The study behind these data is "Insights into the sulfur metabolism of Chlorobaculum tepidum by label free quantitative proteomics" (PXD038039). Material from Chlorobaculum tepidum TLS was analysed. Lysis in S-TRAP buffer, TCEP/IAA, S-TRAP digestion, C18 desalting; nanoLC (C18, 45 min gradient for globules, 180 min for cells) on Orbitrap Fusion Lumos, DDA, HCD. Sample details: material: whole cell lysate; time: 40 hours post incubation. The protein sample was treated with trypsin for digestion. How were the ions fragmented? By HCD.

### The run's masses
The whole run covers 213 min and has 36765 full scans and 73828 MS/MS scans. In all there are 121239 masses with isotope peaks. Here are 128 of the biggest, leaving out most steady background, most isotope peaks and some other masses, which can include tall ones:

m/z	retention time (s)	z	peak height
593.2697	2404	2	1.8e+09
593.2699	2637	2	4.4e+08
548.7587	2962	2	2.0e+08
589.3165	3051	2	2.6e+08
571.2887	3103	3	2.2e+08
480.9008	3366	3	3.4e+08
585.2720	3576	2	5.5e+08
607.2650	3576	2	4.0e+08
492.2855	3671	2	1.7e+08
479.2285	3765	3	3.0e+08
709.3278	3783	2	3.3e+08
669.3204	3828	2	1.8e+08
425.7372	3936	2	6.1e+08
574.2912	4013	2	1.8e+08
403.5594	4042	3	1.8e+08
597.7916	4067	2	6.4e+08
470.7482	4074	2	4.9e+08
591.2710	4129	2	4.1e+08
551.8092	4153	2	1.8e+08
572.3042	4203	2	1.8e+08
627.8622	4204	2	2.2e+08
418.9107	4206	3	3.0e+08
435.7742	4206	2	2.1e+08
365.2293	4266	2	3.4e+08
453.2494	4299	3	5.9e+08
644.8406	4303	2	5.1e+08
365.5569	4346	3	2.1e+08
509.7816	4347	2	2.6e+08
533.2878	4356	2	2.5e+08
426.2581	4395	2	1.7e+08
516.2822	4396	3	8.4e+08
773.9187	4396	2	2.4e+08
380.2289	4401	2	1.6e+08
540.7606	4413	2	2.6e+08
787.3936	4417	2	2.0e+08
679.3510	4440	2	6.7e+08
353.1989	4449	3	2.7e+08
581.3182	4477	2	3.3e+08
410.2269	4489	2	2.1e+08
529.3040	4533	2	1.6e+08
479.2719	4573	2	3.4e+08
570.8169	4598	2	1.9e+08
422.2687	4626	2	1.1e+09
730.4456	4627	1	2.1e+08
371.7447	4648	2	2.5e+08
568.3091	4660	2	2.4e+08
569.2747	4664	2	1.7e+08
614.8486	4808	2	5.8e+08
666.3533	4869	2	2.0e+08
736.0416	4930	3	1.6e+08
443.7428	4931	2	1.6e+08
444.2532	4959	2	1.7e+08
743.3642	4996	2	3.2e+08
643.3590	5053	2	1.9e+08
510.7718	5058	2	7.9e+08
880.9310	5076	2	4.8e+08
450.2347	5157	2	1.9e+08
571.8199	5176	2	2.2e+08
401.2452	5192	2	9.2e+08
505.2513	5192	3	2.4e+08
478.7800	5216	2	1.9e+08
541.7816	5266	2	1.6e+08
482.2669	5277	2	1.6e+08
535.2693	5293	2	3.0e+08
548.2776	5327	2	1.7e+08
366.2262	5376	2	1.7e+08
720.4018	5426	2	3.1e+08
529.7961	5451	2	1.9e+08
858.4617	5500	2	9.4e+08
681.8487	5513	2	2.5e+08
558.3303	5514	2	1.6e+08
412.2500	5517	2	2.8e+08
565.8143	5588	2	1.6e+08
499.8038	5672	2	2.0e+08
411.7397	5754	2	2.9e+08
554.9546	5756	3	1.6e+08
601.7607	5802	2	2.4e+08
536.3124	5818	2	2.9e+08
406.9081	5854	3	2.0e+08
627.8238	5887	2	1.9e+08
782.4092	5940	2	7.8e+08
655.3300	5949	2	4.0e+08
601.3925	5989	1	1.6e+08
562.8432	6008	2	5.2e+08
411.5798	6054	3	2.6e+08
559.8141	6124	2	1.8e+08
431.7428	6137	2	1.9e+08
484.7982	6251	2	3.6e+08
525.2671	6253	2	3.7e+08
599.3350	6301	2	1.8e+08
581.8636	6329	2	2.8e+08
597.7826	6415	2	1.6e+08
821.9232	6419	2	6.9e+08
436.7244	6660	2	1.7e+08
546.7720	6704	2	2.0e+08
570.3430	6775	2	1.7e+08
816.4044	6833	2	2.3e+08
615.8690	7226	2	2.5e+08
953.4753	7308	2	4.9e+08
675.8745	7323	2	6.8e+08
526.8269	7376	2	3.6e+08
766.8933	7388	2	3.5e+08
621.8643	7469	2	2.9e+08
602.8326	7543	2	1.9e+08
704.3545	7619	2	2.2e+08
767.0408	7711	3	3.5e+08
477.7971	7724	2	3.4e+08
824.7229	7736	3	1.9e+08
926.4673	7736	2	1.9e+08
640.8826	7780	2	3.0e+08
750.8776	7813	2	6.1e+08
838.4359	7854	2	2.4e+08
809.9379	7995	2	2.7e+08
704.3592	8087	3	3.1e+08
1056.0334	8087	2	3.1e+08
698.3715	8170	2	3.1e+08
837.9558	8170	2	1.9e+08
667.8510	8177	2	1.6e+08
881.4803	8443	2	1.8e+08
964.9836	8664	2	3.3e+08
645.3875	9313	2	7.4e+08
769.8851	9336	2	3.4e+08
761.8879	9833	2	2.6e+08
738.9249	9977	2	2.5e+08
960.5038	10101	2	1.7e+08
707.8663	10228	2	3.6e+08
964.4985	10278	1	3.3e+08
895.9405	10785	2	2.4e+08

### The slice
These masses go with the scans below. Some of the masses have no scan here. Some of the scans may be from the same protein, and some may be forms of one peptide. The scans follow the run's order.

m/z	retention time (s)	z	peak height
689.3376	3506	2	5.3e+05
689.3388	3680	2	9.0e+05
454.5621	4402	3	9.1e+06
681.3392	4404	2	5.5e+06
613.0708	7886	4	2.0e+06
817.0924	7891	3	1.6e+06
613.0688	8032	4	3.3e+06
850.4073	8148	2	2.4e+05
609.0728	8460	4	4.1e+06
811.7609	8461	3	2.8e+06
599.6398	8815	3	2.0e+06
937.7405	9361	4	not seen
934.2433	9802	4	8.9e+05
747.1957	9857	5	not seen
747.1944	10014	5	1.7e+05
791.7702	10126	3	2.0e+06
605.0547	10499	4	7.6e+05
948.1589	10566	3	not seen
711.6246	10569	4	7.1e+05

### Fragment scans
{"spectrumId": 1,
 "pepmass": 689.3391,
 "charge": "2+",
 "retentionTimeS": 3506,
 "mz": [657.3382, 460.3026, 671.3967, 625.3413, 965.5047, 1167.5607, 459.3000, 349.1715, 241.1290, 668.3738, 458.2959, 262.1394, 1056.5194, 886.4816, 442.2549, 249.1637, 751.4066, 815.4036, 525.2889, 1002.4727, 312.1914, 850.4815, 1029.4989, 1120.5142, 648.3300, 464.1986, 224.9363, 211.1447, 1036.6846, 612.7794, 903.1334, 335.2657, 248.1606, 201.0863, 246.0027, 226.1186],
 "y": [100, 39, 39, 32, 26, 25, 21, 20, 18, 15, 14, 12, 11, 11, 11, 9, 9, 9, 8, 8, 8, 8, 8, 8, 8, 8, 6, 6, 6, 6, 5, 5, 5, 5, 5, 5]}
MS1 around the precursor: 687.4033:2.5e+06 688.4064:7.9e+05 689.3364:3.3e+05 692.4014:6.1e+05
Candidate peptides: {"TRPELAM[Oxidation]VDSDK": "99%"}
Protein: Isocitrate dehydrogenase [NADP] (icd, Q8KFH5)
Annotation: 262.14 y2; 349.17 y3; 464.20 y4; 1120.51 y10; 668.37 b6; 815.40 b7; 1029.50 b9; 1056.52 y10-64; 241.13 b2-17; 751.41 b7-64; 850.48 b8-64; 965.50 b9-64; 1167.56 b11-64; 657.34 precursor-64^2

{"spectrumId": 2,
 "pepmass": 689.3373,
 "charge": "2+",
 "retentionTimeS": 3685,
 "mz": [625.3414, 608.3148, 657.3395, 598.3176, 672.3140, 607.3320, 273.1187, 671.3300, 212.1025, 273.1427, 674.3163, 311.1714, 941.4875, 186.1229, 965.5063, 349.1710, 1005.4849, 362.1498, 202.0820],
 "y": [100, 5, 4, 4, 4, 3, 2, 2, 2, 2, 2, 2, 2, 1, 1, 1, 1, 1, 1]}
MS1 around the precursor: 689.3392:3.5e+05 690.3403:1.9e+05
Candidate peptides: {"TRPELAM[Oxidation]VDSDK": "60%"}
Protein: Isocitrate dehydrogenase [NADP] (icd, Q8KFH5), if the peptide is right
Annotation: 349.17 y3; 965.51 b9-64; 657.34 precursor-64^2

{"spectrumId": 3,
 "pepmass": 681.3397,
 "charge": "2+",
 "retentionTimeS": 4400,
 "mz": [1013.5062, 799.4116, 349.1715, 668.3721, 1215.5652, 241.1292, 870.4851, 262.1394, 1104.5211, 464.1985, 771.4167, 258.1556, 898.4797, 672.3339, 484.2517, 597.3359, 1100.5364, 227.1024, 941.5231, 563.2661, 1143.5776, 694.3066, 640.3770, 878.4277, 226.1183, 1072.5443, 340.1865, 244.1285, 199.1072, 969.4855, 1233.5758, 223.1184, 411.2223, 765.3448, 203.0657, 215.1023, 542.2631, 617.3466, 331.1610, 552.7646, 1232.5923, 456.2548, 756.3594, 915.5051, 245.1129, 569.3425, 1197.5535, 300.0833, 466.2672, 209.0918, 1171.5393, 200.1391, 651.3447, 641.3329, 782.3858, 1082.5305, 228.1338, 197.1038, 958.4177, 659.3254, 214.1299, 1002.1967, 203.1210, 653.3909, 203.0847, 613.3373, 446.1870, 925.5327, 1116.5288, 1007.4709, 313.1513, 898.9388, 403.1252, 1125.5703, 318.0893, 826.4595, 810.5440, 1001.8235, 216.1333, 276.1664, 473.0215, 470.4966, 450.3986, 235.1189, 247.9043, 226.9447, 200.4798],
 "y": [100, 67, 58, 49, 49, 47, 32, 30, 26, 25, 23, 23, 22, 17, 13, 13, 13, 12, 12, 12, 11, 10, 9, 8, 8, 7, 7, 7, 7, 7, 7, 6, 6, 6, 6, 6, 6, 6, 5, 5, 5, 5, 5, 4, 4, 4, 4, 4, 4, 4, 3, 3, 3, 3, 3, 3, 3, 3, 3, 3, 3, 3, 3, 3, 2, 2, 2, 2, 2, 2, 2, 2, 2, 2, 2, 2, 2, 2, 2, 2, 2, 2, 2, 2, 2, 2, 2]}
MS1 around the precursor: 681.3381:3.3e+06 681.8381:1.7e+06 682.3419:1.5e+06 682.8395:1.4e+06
Compared with scan 1, the neutral mass is about 16.00 Da lighter. Recurring here: that scan's b6, y2, y3 and y4. Moved by the same mass: scan 1's b7 to 799.41, b9 to 1013.51, y10 to 1104.52.
Candidate peptides: {"TRPELAMVDSDK": "99%"}
Protein: Isocitrate dehydrogenase [NADP] (icd, Q8KFH5)
Annotation: 262.14 y2; 349.17 y3; 464.20 y4; 563.27 y5; 694.31 y6; 765.34 y7; 878.43 y8; 1007.47 y9; 1104.52 y10; 552.76 y10^2; 258.16 b2; 484.25 b4; 597.34 b5; 668.37 b6; 799.41 b7; 898.48 b8; 1013.51 b9; 1100.54 b10; 1215.57 b11; 244.13 y2-18; 245.11 y2-17; 331.16 y3-18; 446.19 y4-18; 241.13 b2-17; 651.34 b6-17; 782.39 b7-17; 1082.53 b10-18; 542.26 b10-17^2; 1197.55 b11-18; 456.25 a4; 569.34 a5; 640.38 a6; 771.42 a7; 870.49 a8; 1072.54 a10; 672.33 precursor-18^2; 199.11 int PE-28; 203.07 int DS; 203.08 int AM; 209.09 int PE-18; 215.10 int VD; 227.10 int PE; 340.19 int PEL; 411.22 int PELA; 641.33 int PELAMV

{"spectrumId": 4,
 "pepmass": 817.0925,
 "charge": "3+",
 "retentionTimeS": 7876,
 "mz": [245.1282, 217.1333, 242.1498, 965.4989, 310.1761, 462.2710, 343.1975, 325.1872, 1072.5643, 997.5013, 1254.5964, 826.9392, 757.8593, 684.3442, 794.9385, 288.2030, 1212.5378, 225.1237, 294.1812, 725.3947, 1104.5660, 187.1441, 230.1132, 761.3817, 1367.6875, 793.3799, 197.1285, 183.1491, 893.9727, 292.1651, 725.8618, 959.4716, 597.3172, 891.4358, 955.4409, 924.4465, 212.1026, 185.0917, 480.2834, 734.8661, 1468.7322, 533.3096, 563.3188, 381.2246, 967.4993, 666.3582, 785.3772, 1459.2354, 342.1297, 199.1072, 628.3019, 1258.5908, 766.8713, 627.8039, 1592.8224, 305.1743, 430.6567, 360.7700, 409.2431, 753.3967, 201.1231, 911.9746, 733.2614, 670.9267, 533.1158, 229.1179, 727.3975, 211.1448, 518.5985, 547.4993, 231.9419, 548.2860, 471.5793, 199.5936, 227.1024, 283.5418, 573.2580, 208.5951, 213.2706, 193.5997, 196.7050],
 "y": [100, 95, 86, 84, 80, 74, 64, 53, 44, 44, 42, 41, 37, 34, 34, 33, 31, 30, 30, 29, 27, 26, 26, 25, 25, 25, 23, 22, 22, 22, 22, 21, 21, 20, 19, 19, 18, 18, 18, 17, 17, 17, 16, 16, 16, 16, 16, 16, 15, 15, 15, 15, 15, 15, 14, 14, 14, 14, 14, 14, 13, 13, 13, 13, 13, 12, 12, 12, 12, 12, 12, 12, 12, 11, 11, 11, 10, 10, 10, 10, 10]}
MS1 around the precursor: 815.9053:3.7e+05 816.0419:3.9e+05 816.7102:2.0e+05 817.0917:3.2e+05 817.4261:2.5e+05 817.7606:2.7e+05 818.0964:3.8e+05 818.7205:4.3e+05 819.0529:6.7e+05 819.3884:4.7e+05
Candidate peptides: {"IQTLPEDKRAEIEADIM[Oxidation]AVYK": "90%"}
Protein: Isocitrate dehydrogenase [NADP] (icd, Q8KFH5)
Annotation: 310.18 y2; 409.24 y3; 480.28 y4; 826.94 y14^2; 997.50 y17^2; 1104.57 y19^2; 242.15 b2; 343.20 b3; 911.97 b16^2; 292.17 y2-18; 462.27 y4-18; 563.32 y5-64; 794.94 y14-64^2; 965.50 y17-64^2; 1072.56 y19-64^2; 225.12 b2-17; 325.19 b3-18; 753.40 b13-18^2; 342.13 int PED

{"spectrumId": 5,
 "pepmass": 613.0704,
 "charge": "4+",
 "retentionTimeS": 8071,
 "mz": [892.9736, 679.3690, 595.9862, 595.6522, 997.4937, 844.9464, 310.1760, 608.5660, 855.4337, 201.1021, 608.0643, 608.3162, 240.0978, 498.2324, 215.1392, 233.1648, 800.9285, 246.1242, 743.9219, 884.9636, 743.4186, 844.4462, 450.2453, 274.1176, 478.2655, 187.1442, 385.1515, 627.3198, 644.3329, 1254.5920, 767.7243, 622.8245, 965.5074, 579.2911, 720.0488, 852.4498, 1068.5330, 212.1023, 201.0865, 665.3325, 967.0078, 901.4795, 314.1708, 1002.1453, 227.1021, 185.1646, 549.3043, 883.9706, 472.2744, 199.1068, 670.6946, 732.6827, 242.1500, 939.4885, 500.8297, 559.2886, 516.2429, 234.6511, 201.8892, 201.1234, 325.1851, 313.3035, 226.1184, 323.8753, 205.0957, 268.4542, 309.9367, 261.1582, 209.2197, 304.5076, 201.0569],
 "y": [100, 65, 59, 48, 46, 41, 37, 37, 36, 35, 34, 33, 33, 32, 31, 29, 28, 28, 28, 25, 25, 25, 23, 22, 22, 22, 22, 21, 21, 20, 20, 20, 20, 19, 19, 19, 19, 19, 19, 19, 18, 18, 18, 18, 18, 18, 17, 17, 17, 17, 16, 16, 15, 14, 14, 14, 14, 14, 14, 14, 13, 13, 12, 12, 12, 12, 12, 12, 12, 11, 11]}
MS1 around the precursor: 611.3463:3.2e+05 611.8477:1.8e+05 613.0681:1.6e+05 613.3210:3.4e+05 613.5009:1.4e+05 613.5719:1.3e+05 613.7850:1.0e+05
Same neutral mass as scan 4, in a different charge state, but 3 min later. Shared peaks include scan 4's b2, y2 and y17^2.
Candidate peptides: {"IQTLPEDKRAEIEADIM[Oxidation]AVYK": "90%"}
Protein: Isocitrate dehydrogenase [NADP] (icd, Q8KFH5)
Annotation: 310.18 y2; 627.32 y5; 855.43 y7; 997.49 y17^2; 665.33 y17^3; 242.15 b2; 608.32 b16^3; 325.19 b3-18; 608.57 precursor-18^4

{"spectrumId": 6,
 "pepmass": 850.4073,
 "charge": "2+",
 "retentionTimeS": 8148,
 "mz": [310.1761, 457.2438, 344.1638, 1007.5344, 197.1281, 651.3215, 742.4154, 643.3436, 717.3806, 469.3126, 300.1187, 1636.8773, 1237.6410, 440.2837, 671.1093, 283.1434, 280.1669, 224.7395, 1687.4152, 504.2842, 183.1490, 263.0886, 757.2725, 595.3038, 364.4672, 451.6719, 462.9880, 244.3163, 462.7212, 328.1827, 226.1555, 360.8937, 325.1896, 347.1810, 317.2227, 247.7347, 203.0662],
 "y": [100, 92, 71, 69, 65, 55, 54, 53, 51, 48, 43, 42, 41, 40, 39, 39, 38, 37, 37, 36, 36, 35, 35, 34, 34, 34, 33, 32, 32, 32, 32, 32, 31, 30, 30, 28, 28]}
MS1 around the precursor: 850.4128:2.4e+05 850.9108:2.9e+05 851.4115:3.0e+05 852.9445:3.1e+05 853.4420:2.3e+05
Candidate peptides: {"SDPVM[Oxidation]FGHAVSVFYK": "99%"}
Protein: Isocitrate dehydrogenase [NADP] (icd, Q8KFH5)
Annotation: 310.18 y2; 457.24 y3; 643.34 y5; 742.42 y6; 1007.53 y9; 651.32 y11^2; 203.07 b2; 300.12 b3; 1237.64 y11-64; 344.16 int PVM[Oxidation]

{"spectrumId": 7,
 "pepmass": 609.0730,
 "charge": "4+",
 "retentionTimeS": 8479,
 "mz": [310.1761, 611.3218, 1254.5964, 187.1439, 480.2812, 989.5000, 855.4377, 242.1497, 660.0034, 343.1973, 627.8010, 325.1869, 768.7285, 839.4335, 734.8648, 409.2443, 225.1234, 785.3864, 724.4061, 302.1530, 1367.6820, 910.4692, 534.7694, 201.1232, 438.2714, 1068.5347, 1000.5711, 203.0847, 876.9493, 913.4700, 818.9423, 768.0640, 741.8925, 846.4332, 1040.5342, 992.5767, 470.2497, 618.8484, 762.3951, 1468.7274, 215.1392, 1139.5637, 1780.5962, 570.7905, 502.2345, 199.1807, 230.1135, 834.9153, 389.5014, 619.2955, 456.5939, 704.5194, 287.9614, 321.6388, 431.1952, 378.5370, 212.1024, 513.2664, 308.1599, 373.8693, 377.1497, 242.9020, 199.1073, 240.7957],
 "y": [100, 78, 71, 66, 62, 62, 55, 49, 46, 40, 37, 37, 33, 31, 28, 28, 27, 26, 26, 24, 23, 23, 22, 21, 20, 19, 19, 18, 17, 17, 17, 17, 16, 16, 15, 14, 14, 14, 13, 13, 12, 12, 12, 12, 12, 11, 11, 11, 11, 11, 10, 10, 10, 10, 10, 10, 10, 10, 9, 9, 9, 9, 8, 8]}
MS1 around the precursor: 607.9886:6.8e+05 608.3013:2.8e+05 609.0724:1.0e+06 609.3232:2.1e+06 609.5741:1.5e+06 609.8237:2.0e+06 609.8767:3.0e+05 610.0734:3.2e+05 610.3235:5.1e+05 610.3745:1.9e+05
Compared with scan 5, this peptide measures about 15.99 Da lighter. The peaks in common include scan 5's b2 and y2. Moved by the same mass, divided by the ion's charge: that scan's y5 to 611.32, y7 to 839.43, y17^2 to 989.50, y17^3 to 660.00.
Candidate peptides: {"IQTLPEDKRAEIEADIMAVYK": "99%"}
Protein: Isocitrate dehydrogenase [NADP] (icd, Q8KFH5)
Annotation: 310.18 y2; 409.24 y3; 480.28 y4; 611.32 y5; 724.41 y6; 839.43 y7; 910.47 y8; 818.94 y14^2; 989.50 y17^2; 660.00 y17^3; 242.15 b2; 343.20 b3; 855.44 b15^2; 225.12 b2-17; 325.19 b3-18; 438.27 b4-18; 846.43 b15-18^2; 187.14 int TL-28; 203.08 int MA; 212.10 int QT-18; 215.14 int TL; 230.11 int QT; 302.15 int MAV; 431.20 int ADIM

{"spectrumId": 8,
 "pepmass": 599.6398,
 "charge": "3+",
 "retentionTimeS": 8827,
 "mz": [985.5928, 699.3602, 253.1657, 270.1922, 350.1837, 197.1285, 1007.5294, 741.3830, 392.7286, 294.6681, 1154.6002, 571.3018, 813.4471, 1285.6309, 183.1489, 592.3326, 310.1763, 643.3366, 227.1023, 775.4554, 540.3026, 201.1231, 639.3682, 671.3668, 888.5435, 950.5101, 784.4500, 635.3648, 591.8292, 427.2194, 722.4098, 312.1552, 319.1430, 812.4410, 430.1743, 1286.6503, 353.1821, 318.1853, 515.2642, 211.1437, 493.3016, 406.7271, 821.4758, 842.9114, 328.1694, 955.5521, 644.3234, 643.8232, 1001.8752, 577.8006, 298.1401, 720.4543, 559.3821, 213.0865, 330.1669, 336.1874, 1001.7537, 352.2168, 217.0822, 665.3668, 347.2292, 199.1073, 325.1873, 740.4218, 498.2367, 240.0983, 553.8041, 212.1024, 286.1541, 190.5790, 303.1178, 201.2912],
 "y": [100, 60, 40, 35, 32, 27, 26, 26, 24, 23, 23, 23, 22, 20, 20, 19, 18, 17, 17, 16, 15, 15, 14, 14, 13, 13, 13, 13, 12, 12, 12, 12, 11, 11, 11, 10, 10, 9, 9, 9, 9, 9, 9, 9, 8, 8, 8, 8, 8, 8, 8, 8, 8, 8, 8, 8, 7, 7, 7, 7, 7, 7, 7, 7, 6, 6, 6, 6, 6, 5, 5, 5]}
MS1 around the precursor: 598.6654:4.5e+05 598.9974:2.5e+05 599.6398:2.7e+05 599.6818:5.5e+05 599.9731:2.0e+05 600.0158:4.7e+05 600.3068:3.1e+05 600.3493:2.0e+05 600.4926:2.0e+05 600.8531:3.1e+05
Relative to scan 6, the neutral mass is about 97.10 Da heavier. The peaks in common include that scan's y2, y5 and y9.
Candidate peptides: {"ISDPVMFGHAVSVFYK": "99%"}
Protein: Isocitrate dehydrogenase [NADP] (icd, Q8KFH5)
Annotation: 310.18 y2; 643.34 y5; 813.45 y7; 950.51 y8; 1007.53 y9; 1154.60 y10; 577.80 y10^2; 1285.63 y11; 741.38 y13^2; 201.12 b2; 298.14 b3-18
Another precursor seems to contribute: LRPGM[Oxidation]QIPLSELVTVK (3+), giving 270.19 b2; 347.23 y3; 559.38 y5; 571.30 b5; 699.36 b6; 775.46 y7; 812.44 b7; 888.54 y8; 985.59 y9

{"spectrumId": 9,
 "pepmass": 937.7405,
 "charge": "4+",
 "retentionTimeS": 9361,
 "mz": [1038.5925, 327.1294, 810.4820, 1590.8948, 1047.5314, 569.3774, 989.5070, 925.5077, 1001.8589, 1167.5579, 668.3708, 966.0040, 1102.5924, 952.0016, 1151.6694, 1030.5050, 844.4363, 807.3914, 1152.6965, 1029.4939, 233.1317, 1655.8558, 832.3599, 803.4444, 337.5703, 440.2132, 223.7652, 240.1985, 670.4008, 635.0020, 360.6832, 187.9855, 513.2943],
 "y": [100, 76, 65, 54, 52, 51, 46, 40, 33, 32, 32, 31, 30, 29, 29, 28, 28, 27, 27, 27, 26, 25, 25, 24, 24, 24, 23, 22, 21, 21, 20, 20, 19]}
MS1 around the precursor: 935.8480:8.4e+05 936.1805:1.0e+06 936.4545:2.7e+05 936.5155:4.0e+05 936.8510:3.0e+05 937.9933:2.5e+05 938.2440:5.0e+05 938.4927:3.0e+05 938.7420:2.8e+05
Candidate peptides: {"TRPELAM[Oxidation]VDSDKGITNLHVPNDIIIDASM[Oxidation]PVVVR": "60%"}
Protein: Isocitrate dehydrogenase [NADP] (icd, Q8KFH5), if the peptide is right
Annotation: 569.38 y5; 803.44 y7; 989.51 y9; 1102.59 y10; 668.37 b6; 1029.49 b9; 1047.53 b19^2; 807.39 b22^3; 810.48 y8-64; 925.51 y9-64; 1038.59 y10-64; 1151.67 y11-64; 1167.56 b11-64; 327.13 int PND; 440.21 int PNDI; 1030.51 b9+i

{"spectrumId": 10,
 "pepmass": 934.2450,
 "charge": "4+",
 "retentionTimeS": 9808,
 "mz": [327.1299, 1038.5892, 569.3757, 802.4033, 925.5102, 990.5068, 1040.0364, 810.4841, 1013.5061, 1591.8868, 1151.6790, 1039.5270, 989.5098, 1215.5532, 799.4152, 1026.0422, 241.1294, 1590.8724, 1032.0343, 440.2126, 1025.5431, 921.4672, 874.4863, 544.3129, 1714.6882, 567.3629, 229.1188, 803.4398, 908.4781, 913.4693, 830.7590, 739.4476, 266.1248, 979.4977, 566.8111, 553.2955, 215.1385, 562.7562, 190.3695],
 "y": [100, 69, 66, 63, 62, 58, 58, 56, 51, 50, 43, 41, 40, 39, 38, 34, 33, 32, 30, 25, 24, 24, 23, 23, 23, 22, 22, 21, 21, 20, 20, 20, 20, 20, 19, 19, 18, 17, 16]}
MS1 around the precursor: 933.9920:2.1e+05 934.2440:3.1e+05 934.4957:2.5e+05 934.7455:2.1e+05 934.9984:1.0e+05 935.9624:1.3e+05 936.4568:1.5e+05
Candidate peptides: {"TRPELAMVDSDKGITNLHVPNDIIIDASM[Oxidation]PVVVR via the M+2 peak": "85%"}
Protein: Isocitrate dehydrogenase [NADP] (icd, Q8KFH5)
Annotation: 569.38 y5; 803.44 y7; 874.49 y8; 989.51 y9; 908.48 y33^4; 799.42 b7; 1013.51 b9; 1215.55 b11; 921.47 b17^2; 1039.53 b19^2; 739.45 y7-64; 810.48 y8-64; 925.51 y9-64; 1038.59 y10-64; 1151.68 y11-64; 1590.87 y15-64; 241.13 b2-17; 327.13 int PND; 440.21 int PNDI; 553.30 int PNDII; 990.51 y9+i; 1040.04 b19^2+i; 1591.89 y15-64+i

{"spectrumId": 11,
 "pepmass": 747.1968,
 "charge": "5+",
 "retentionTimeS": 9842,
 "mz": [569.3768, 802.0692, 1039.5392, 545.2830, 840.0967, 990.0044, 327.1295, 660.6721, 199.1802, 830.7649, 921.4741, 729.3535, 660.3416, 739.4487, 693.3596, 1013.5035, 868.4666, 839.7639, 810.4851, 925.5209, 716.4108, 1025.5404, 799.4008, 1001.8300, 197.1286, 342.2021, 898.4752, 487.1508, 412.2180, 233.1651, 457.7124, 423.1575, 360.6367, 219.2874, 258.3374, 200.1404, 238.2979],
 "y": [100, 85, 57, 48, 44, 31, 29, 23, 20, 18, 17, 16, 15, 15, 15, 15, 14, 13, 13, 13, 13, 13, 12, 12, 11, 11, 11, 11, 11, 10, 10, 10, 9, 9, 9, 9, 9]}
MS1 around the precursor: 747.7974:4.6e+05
Candidate peptides: {"TRPELAMVDSDKGITNLHVPNDIIIDASM[Oxidation]PVVVR": "90%"}
Protein: Isocitrate dehydrogenase [NADP] (icd, Q8KFH5)
Annotation: 569.38 y5; 716.41 y6; 898.48 b8; 1013.50 b9; 921.47 b17^2; 990.00 b18^2; 660.34 b18^3; 1039.54 b19^2; 693.36 b19^3; 802.07 b22^3; 839.76 b23^3; 739.45 y7-64; 810.49 y8-64; 868.47 y16-18^2; 197.13 int VP; 327.13 int PND; 342.20 int DII; 660.67 b18^3+i

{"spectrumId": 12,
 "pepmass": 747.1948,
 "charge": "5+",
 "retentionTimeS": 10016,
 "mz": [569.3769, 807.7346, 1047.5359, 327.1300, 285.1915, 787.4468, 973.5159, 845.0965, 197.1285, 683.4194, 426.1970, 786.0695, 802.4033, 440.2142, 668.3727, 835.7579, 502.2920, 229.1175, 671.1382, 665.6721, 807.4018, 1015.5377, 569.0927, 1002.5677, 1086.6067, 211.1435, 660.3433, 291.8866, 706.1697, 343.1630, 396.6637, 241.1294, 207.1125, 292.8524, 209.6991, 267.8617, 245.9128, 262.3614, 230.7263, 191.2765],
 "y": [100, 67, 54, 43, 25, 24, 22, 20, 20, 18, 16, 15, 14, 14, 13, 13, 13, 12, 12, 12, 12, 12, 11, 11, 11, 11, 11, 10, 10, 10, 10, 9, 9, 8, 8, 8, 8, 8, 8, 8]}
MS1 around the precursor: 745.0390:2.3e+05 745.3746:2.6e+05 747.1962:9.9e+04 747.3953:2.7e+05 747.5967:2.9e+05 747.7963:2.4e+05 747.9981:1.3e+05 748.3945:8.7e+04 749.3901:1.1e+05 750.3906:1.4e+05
Candidate peptides: {"TRPELAM[Oxidation]VDSDKGITNLHVPNDIIIDASMPVVVR": "90%"}
Protein: Isocitrate dehydrogenase [NADP] (icd, Q8KFH5)
Annotation: 569.38 y5; 285.19 y5^2; 787.45 y7; 973.52 y9; 1086.61 y10; 668.37 b6; 665.67 b18^3; 1047.54 b19^2; 807.40 b22^3; 845.10 b23^3; 241.13 b2-17; 197.13 int VP; 229.12 int DI; 327.13 int PND; 343.16 int NDI; 426.20 int VPND; 440.21 int PNDI

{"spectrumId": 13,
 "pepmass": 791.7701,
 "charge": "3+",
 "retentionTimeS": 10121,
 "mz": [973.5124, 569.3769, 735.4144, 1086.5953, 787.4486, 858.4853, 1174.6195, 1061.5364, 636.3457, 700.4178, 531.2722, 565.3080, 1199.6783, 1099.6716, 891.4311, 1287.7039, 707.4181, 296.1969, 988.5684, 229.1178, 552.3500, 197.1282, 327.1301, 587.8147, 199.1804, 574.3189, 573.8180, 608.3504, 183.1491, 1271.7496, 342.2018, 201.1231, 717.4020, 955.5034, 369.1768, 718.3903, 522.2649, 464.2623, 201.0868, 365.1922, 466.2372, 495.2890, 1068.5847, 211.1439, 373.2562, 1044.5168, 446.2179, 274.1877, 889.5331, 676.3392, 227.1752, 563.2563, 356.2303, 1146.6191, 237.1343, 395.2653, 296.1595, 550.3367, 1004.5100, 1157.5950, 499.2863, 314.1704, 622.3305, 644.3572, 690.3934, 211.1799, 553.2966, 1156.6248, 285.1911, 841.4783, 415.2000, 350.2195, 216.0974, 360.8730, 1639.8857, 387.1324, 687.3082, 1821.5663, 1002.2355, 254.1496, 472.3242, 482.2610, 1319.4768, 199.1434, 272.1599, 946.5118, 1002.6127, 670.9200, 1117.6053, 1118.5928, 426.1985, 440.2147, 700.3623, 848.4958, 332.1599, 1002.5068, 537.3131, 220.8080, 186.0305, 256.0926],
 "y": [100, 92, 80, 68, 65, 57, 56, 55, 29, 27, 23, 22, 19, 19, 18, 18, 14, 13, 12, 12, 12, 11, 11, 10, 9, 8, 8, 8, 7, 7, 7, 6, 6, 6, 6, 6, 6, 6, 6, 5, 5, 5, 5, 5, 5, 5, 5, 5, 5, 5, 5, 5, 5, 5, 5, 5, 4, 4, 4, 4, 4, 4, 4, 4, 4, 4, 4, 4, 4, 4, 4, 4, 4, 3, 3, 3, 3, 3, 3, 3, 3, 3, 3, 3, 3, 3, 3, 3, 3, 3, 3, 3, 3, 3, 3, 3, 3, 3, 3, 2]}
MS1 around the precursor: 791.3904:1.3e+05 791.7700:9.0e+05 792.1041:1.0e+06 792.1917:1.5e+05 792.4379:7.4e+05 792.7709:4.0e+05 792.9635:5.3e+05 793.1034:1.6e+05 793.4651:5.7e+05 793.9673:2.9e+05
Compared with scan 12, this peptide measures about 1358.65 Da lighter. Shared peaks include scan 12's y5, y5^2, y7, y9 and y10.
Candidate peptides: {"GITNLHVPNDIIIDASMPVVVR": "99%"}
Protein: Isocitrate dehydrogenase [NADP] (icd, Q8KFH5)
Annotation: 274.19 y2; 373.26 y3; 472.32 y4; 569.38 y5; 285.19 y5^2; 700.42 y6; 787.45 y7; 858.49 y8; 973.51 y9; 1086.60 y10; 1199.68 y11; 272.16 b3; 499.29 b5; 636.35 b6; 735.41 b7; 946.51 b9; 1061.54 b10; 531.27 b10^2; 1174.62 b11; 587.81 b11^2; 1287.70 b12; 644.36 b12^2; 356.23 y3-17; 552.35 y5-17; 342.20 y6-17^2; 955.50 y9-18; 1068.58 y10-18; 254.15 b3-18; 369.18 b4-17; 482.26 b5-17; 717.40 b7-18; 718.39 b7-17; 1044.52 b10-17; 522.26 b10-18^2; 1157.60 b11-17; 608.35 a6; 707.42 a7; 1146.62 a11; 197.13 int VP; 199.14 int VV; 199.18 int II-28; 201.12 int DI-28; 216.10 int TN; 227.18 int II; 229.12 int DI; 237.13 int HV; 296.20 int PVV; 327.13 int PND; 350.22 int LHV; 365.19 int NLH; 395.27 int PVVV; 415.20 int SMPV; 426.20 int VPND; 440.21 int PNDI; 464.26 int NLHV; 466.24 int TNLH; 553.30 int PNDII

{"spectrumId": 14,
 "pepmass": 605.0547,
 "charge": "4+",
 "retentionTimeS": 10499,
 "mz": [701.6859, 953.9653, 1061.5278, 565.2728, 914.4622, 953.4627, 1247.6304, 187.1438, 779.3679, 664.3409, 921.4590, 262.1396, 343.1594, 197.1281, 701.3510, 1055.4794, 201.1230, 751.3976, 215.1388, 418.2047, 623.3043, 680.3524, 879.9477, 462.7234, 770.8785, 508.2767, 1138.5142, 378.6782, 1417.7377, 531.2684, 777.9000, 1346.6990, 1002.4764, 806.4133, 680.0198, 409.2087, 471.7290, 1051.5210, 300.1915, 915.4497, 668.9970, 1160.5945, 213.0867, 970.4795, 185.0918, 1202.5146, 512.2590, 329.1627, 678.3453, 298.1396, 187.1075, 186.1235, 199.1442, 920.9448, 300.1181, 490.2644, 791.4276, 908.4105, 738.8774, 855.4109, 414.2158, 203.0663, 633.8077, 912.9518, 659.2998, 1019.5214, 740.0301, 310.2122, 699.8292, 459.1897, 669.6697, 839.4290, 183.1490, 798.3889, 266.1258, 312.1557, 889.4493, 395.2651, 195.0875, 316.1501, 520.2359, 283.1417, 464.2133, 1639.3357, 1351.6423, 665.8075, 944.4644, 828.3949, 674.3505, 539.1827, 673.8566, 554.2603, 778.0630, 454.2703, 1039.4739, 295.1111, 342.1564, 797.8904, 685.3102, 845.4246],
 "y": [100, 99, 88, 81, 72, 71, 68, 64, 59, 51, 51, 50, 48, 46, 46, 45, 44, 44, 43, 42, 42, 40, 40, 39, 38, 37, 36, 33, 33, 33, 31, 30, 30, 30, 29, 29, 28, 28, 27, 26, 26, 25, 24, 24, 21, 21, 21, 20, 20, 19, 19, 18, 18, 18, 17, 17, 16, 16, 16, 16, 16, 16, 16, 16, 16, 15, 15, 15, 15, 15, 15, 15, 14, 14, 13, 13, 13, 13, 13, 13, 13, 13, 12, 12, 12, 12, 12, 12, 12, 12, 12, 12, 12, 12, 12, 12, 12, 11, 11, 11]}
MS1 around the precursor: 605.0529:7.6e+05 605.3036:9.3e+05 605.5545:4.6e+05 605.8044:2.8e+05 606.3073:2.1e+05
Candidate peptides: {"ISDPVM[Oxidation]FGHAVSVFYKDVFDK": "90%"}
Protein: Isocitrate dehydrogenase [NADP] (icd, Q8KFH5)
Annotation: 262.14 y2; 409.21 y3; 508.28 y4; 623.30 y5; 312.16 y5^2; 751.40 y6; 914.46 y7; 1061.53 y8; 531.27 y8^2; 1160.59 y9; 1247.63 y10; 1346.70 y11; 673.86 y11^2; 1417.74 y12; 777.90 y13^2; 806.41 y14^2; 879.95 y15^2; 953.46 y16^2; 669.00 y17^3; 1051.52 y18^2; 701.35 y18^3; 201.12 b2; 316.15 b3; 659.30 b6; 490.26 y4-18; 797.89 y14-17^2; 921.46 y16-64^2; 944.46 y16-18^2; 1019.52 y18-64^2; 298.14 b3-18; 266.13 int GHA; 300.12 int SDP; 342.16 int FGH; 459.19 int DPVM[Oxidation]; 554.26 int FYKD; 685.31 int PVM[Oxidation]FGH; 701.69 y18^3+i; 798.39 y14-17^2+i; 953.97 y16^2+i

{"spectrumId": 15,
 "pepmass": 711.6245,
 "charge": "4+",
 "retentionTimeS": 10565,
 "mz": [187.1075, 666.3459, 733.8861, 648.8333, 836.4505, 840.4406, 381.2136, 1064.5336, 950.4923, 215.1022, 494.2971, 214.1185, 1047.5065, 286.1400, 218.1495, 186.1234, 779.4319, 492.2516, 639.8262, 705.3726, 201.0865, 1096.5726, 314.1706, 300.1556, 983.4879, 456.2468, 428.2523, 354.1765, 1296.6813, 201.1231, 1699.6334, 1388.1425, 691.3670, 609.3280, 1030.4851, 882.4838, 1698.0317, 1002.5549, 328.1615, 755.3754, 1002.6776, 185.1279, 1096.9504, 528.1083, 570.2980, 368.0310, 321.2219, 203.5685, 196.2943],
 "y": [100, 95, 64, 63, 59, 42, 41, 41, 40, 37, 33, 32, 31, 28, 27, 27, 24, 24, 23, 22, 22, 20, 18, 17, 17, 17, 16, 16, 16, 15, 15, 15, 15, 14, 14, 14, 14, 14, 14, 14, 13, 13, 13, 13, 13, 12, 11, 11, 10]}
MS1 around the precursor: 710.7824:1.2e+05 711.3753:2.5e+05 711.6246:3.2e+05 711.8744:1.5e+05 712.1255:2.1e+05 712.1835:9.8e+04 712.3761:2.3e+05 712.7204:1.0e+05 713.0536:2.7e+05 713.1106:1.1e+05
Candidate peptides: {"DVFDKHGALLAELGVNVNNGLGDLYAK via the M+1 peak": "99%"}
Protein: Isocitrate dehydrogenase [NADP] (icd, Q8KFH5)
Annotation: 218.15 y2; 381.21 y3; 494.30 y4; 609.33 y5; 666.35 y6; 779.43 y7; 836.45 y8; 950.49 y9; 1064.53 y10; 215.10 b2; 983.49 b9; 492.25 b9^2; 1096.57 b10; 648.83 b12^2; 705.37 b13^2; 733.89 b14^2; 840.44 b16^2; 201.12 y2-17; 1047.51 y10-17; 639.83 b12-18^2; 187.11 a2; 185.13 int AL; 186.12 int VN-28; 201.09 int AE; 214.12 int VN; 286.14 int LGD; 300.16 int ELG; 314.17 int LAE; 328.16 int NVN

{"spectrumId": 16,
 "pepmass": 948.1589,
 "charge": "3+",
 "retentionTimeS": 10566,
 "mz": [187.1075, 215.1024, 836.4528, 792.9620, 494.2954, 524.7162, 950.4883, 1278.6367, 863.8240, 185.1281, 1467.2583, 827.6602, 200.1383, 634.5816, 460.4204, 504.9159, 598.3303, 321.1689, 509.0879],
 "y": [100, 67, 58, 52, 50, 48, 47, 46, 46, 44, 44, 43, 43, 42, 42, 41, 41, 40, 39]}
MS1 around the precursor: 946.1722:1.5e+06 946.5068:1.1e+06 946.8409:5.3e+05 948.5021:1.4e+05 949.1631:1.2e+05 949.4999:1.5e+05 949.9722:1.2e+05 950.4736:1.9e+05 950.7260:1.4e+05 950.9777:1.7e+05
Candidate peptides: {"DVFDKHGALLAELGVNVNNGLGDLYAK": "60%"}
Protein: Isocitrate dehydrogenase [NADP] (icd, Q8KFH5), if the peptide is right
Annotation: 494.30 y4; 836.45 y8; 950.49 y9; 215.10 b2; 200.14 y2-18; 1278.64 b12-18; 187.11 a2

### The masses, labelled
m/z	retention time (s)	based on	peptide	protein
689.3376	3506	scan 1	TRPELAM[Oxidation]VDSDK	icd
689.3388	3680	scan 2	TRPELAM[Oxidation]VDSDK (uncertain)	icd, if the peptide is right
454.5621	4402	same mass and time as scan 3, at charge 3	TRPELAMVDSDK	icd
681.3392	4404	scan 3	TRPELAMVDSDK	icd
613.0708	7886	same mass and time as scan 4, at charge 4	IQTLPEDKRAEIEADIM[Oxidation]AVYK	icd
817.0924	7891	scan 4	IQTLPEDKRAEIEADIM[Oxidation]AVYK	icd
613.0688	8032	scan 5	IQTLPEDKRAEIEADIM[Oxidation]AVYK	icd
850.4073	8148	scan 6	SDPVM[Oxidation]FGHAVSVFYK	icd
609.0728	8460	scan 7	IQTLPEDKRAEIEADIMAVYK	icd
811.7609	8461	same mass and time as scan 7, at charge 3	IQTLPEDKRAEIEADIMAVYK	icd
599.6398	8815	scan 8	ISDPVMFGHAVSVFYK	icd
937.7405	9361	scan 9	TRPELAM[Oxidation]VDSDKGITNLHVPNDIIIDASM[Oxidation]PVVVR (uncertain)	icd, if the peptide is right
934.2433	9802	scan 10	TRPELAMVDSDKGITNLHVPNDIIIDASM[Oxidation]PVVVR via the M+2 peak	icd
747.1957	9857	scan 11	TRPELAMVDSDKGITNLHVPNDIIIDASM[Oxidation]PVVVR	icd
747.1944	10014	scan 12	TRPELAM[Oxidation]VDSDKGITNLHVPNDIIIDASMPVVVR	icd
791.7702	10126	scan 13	GITNLHVPNDIIIDASMPVVVR	icd
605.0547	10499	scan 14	ISDPVM[Oxidation]FGHAVSVFYKDVFDK	icd
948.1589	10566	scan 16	DVFDKHGALLAELGVNVNNGLGDLYAK (uncertain)	icd, if the peptide is right
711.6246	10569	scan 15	DVFDKHGALLAELGVNVNNGLGDLYAK via the M+1 peak	icd

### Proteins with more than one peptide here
- Scans 1, 3, 4, 5, 6, 7, 8, 10, 11, 12, 13, 14 and 15: 8 peptides of Isocitrate dehydrogenase [NADP] (icd, Q8KFH5). These scans cover residues 262-359 of its 741 residues. Scans 2, 9 and 16 may belong here too.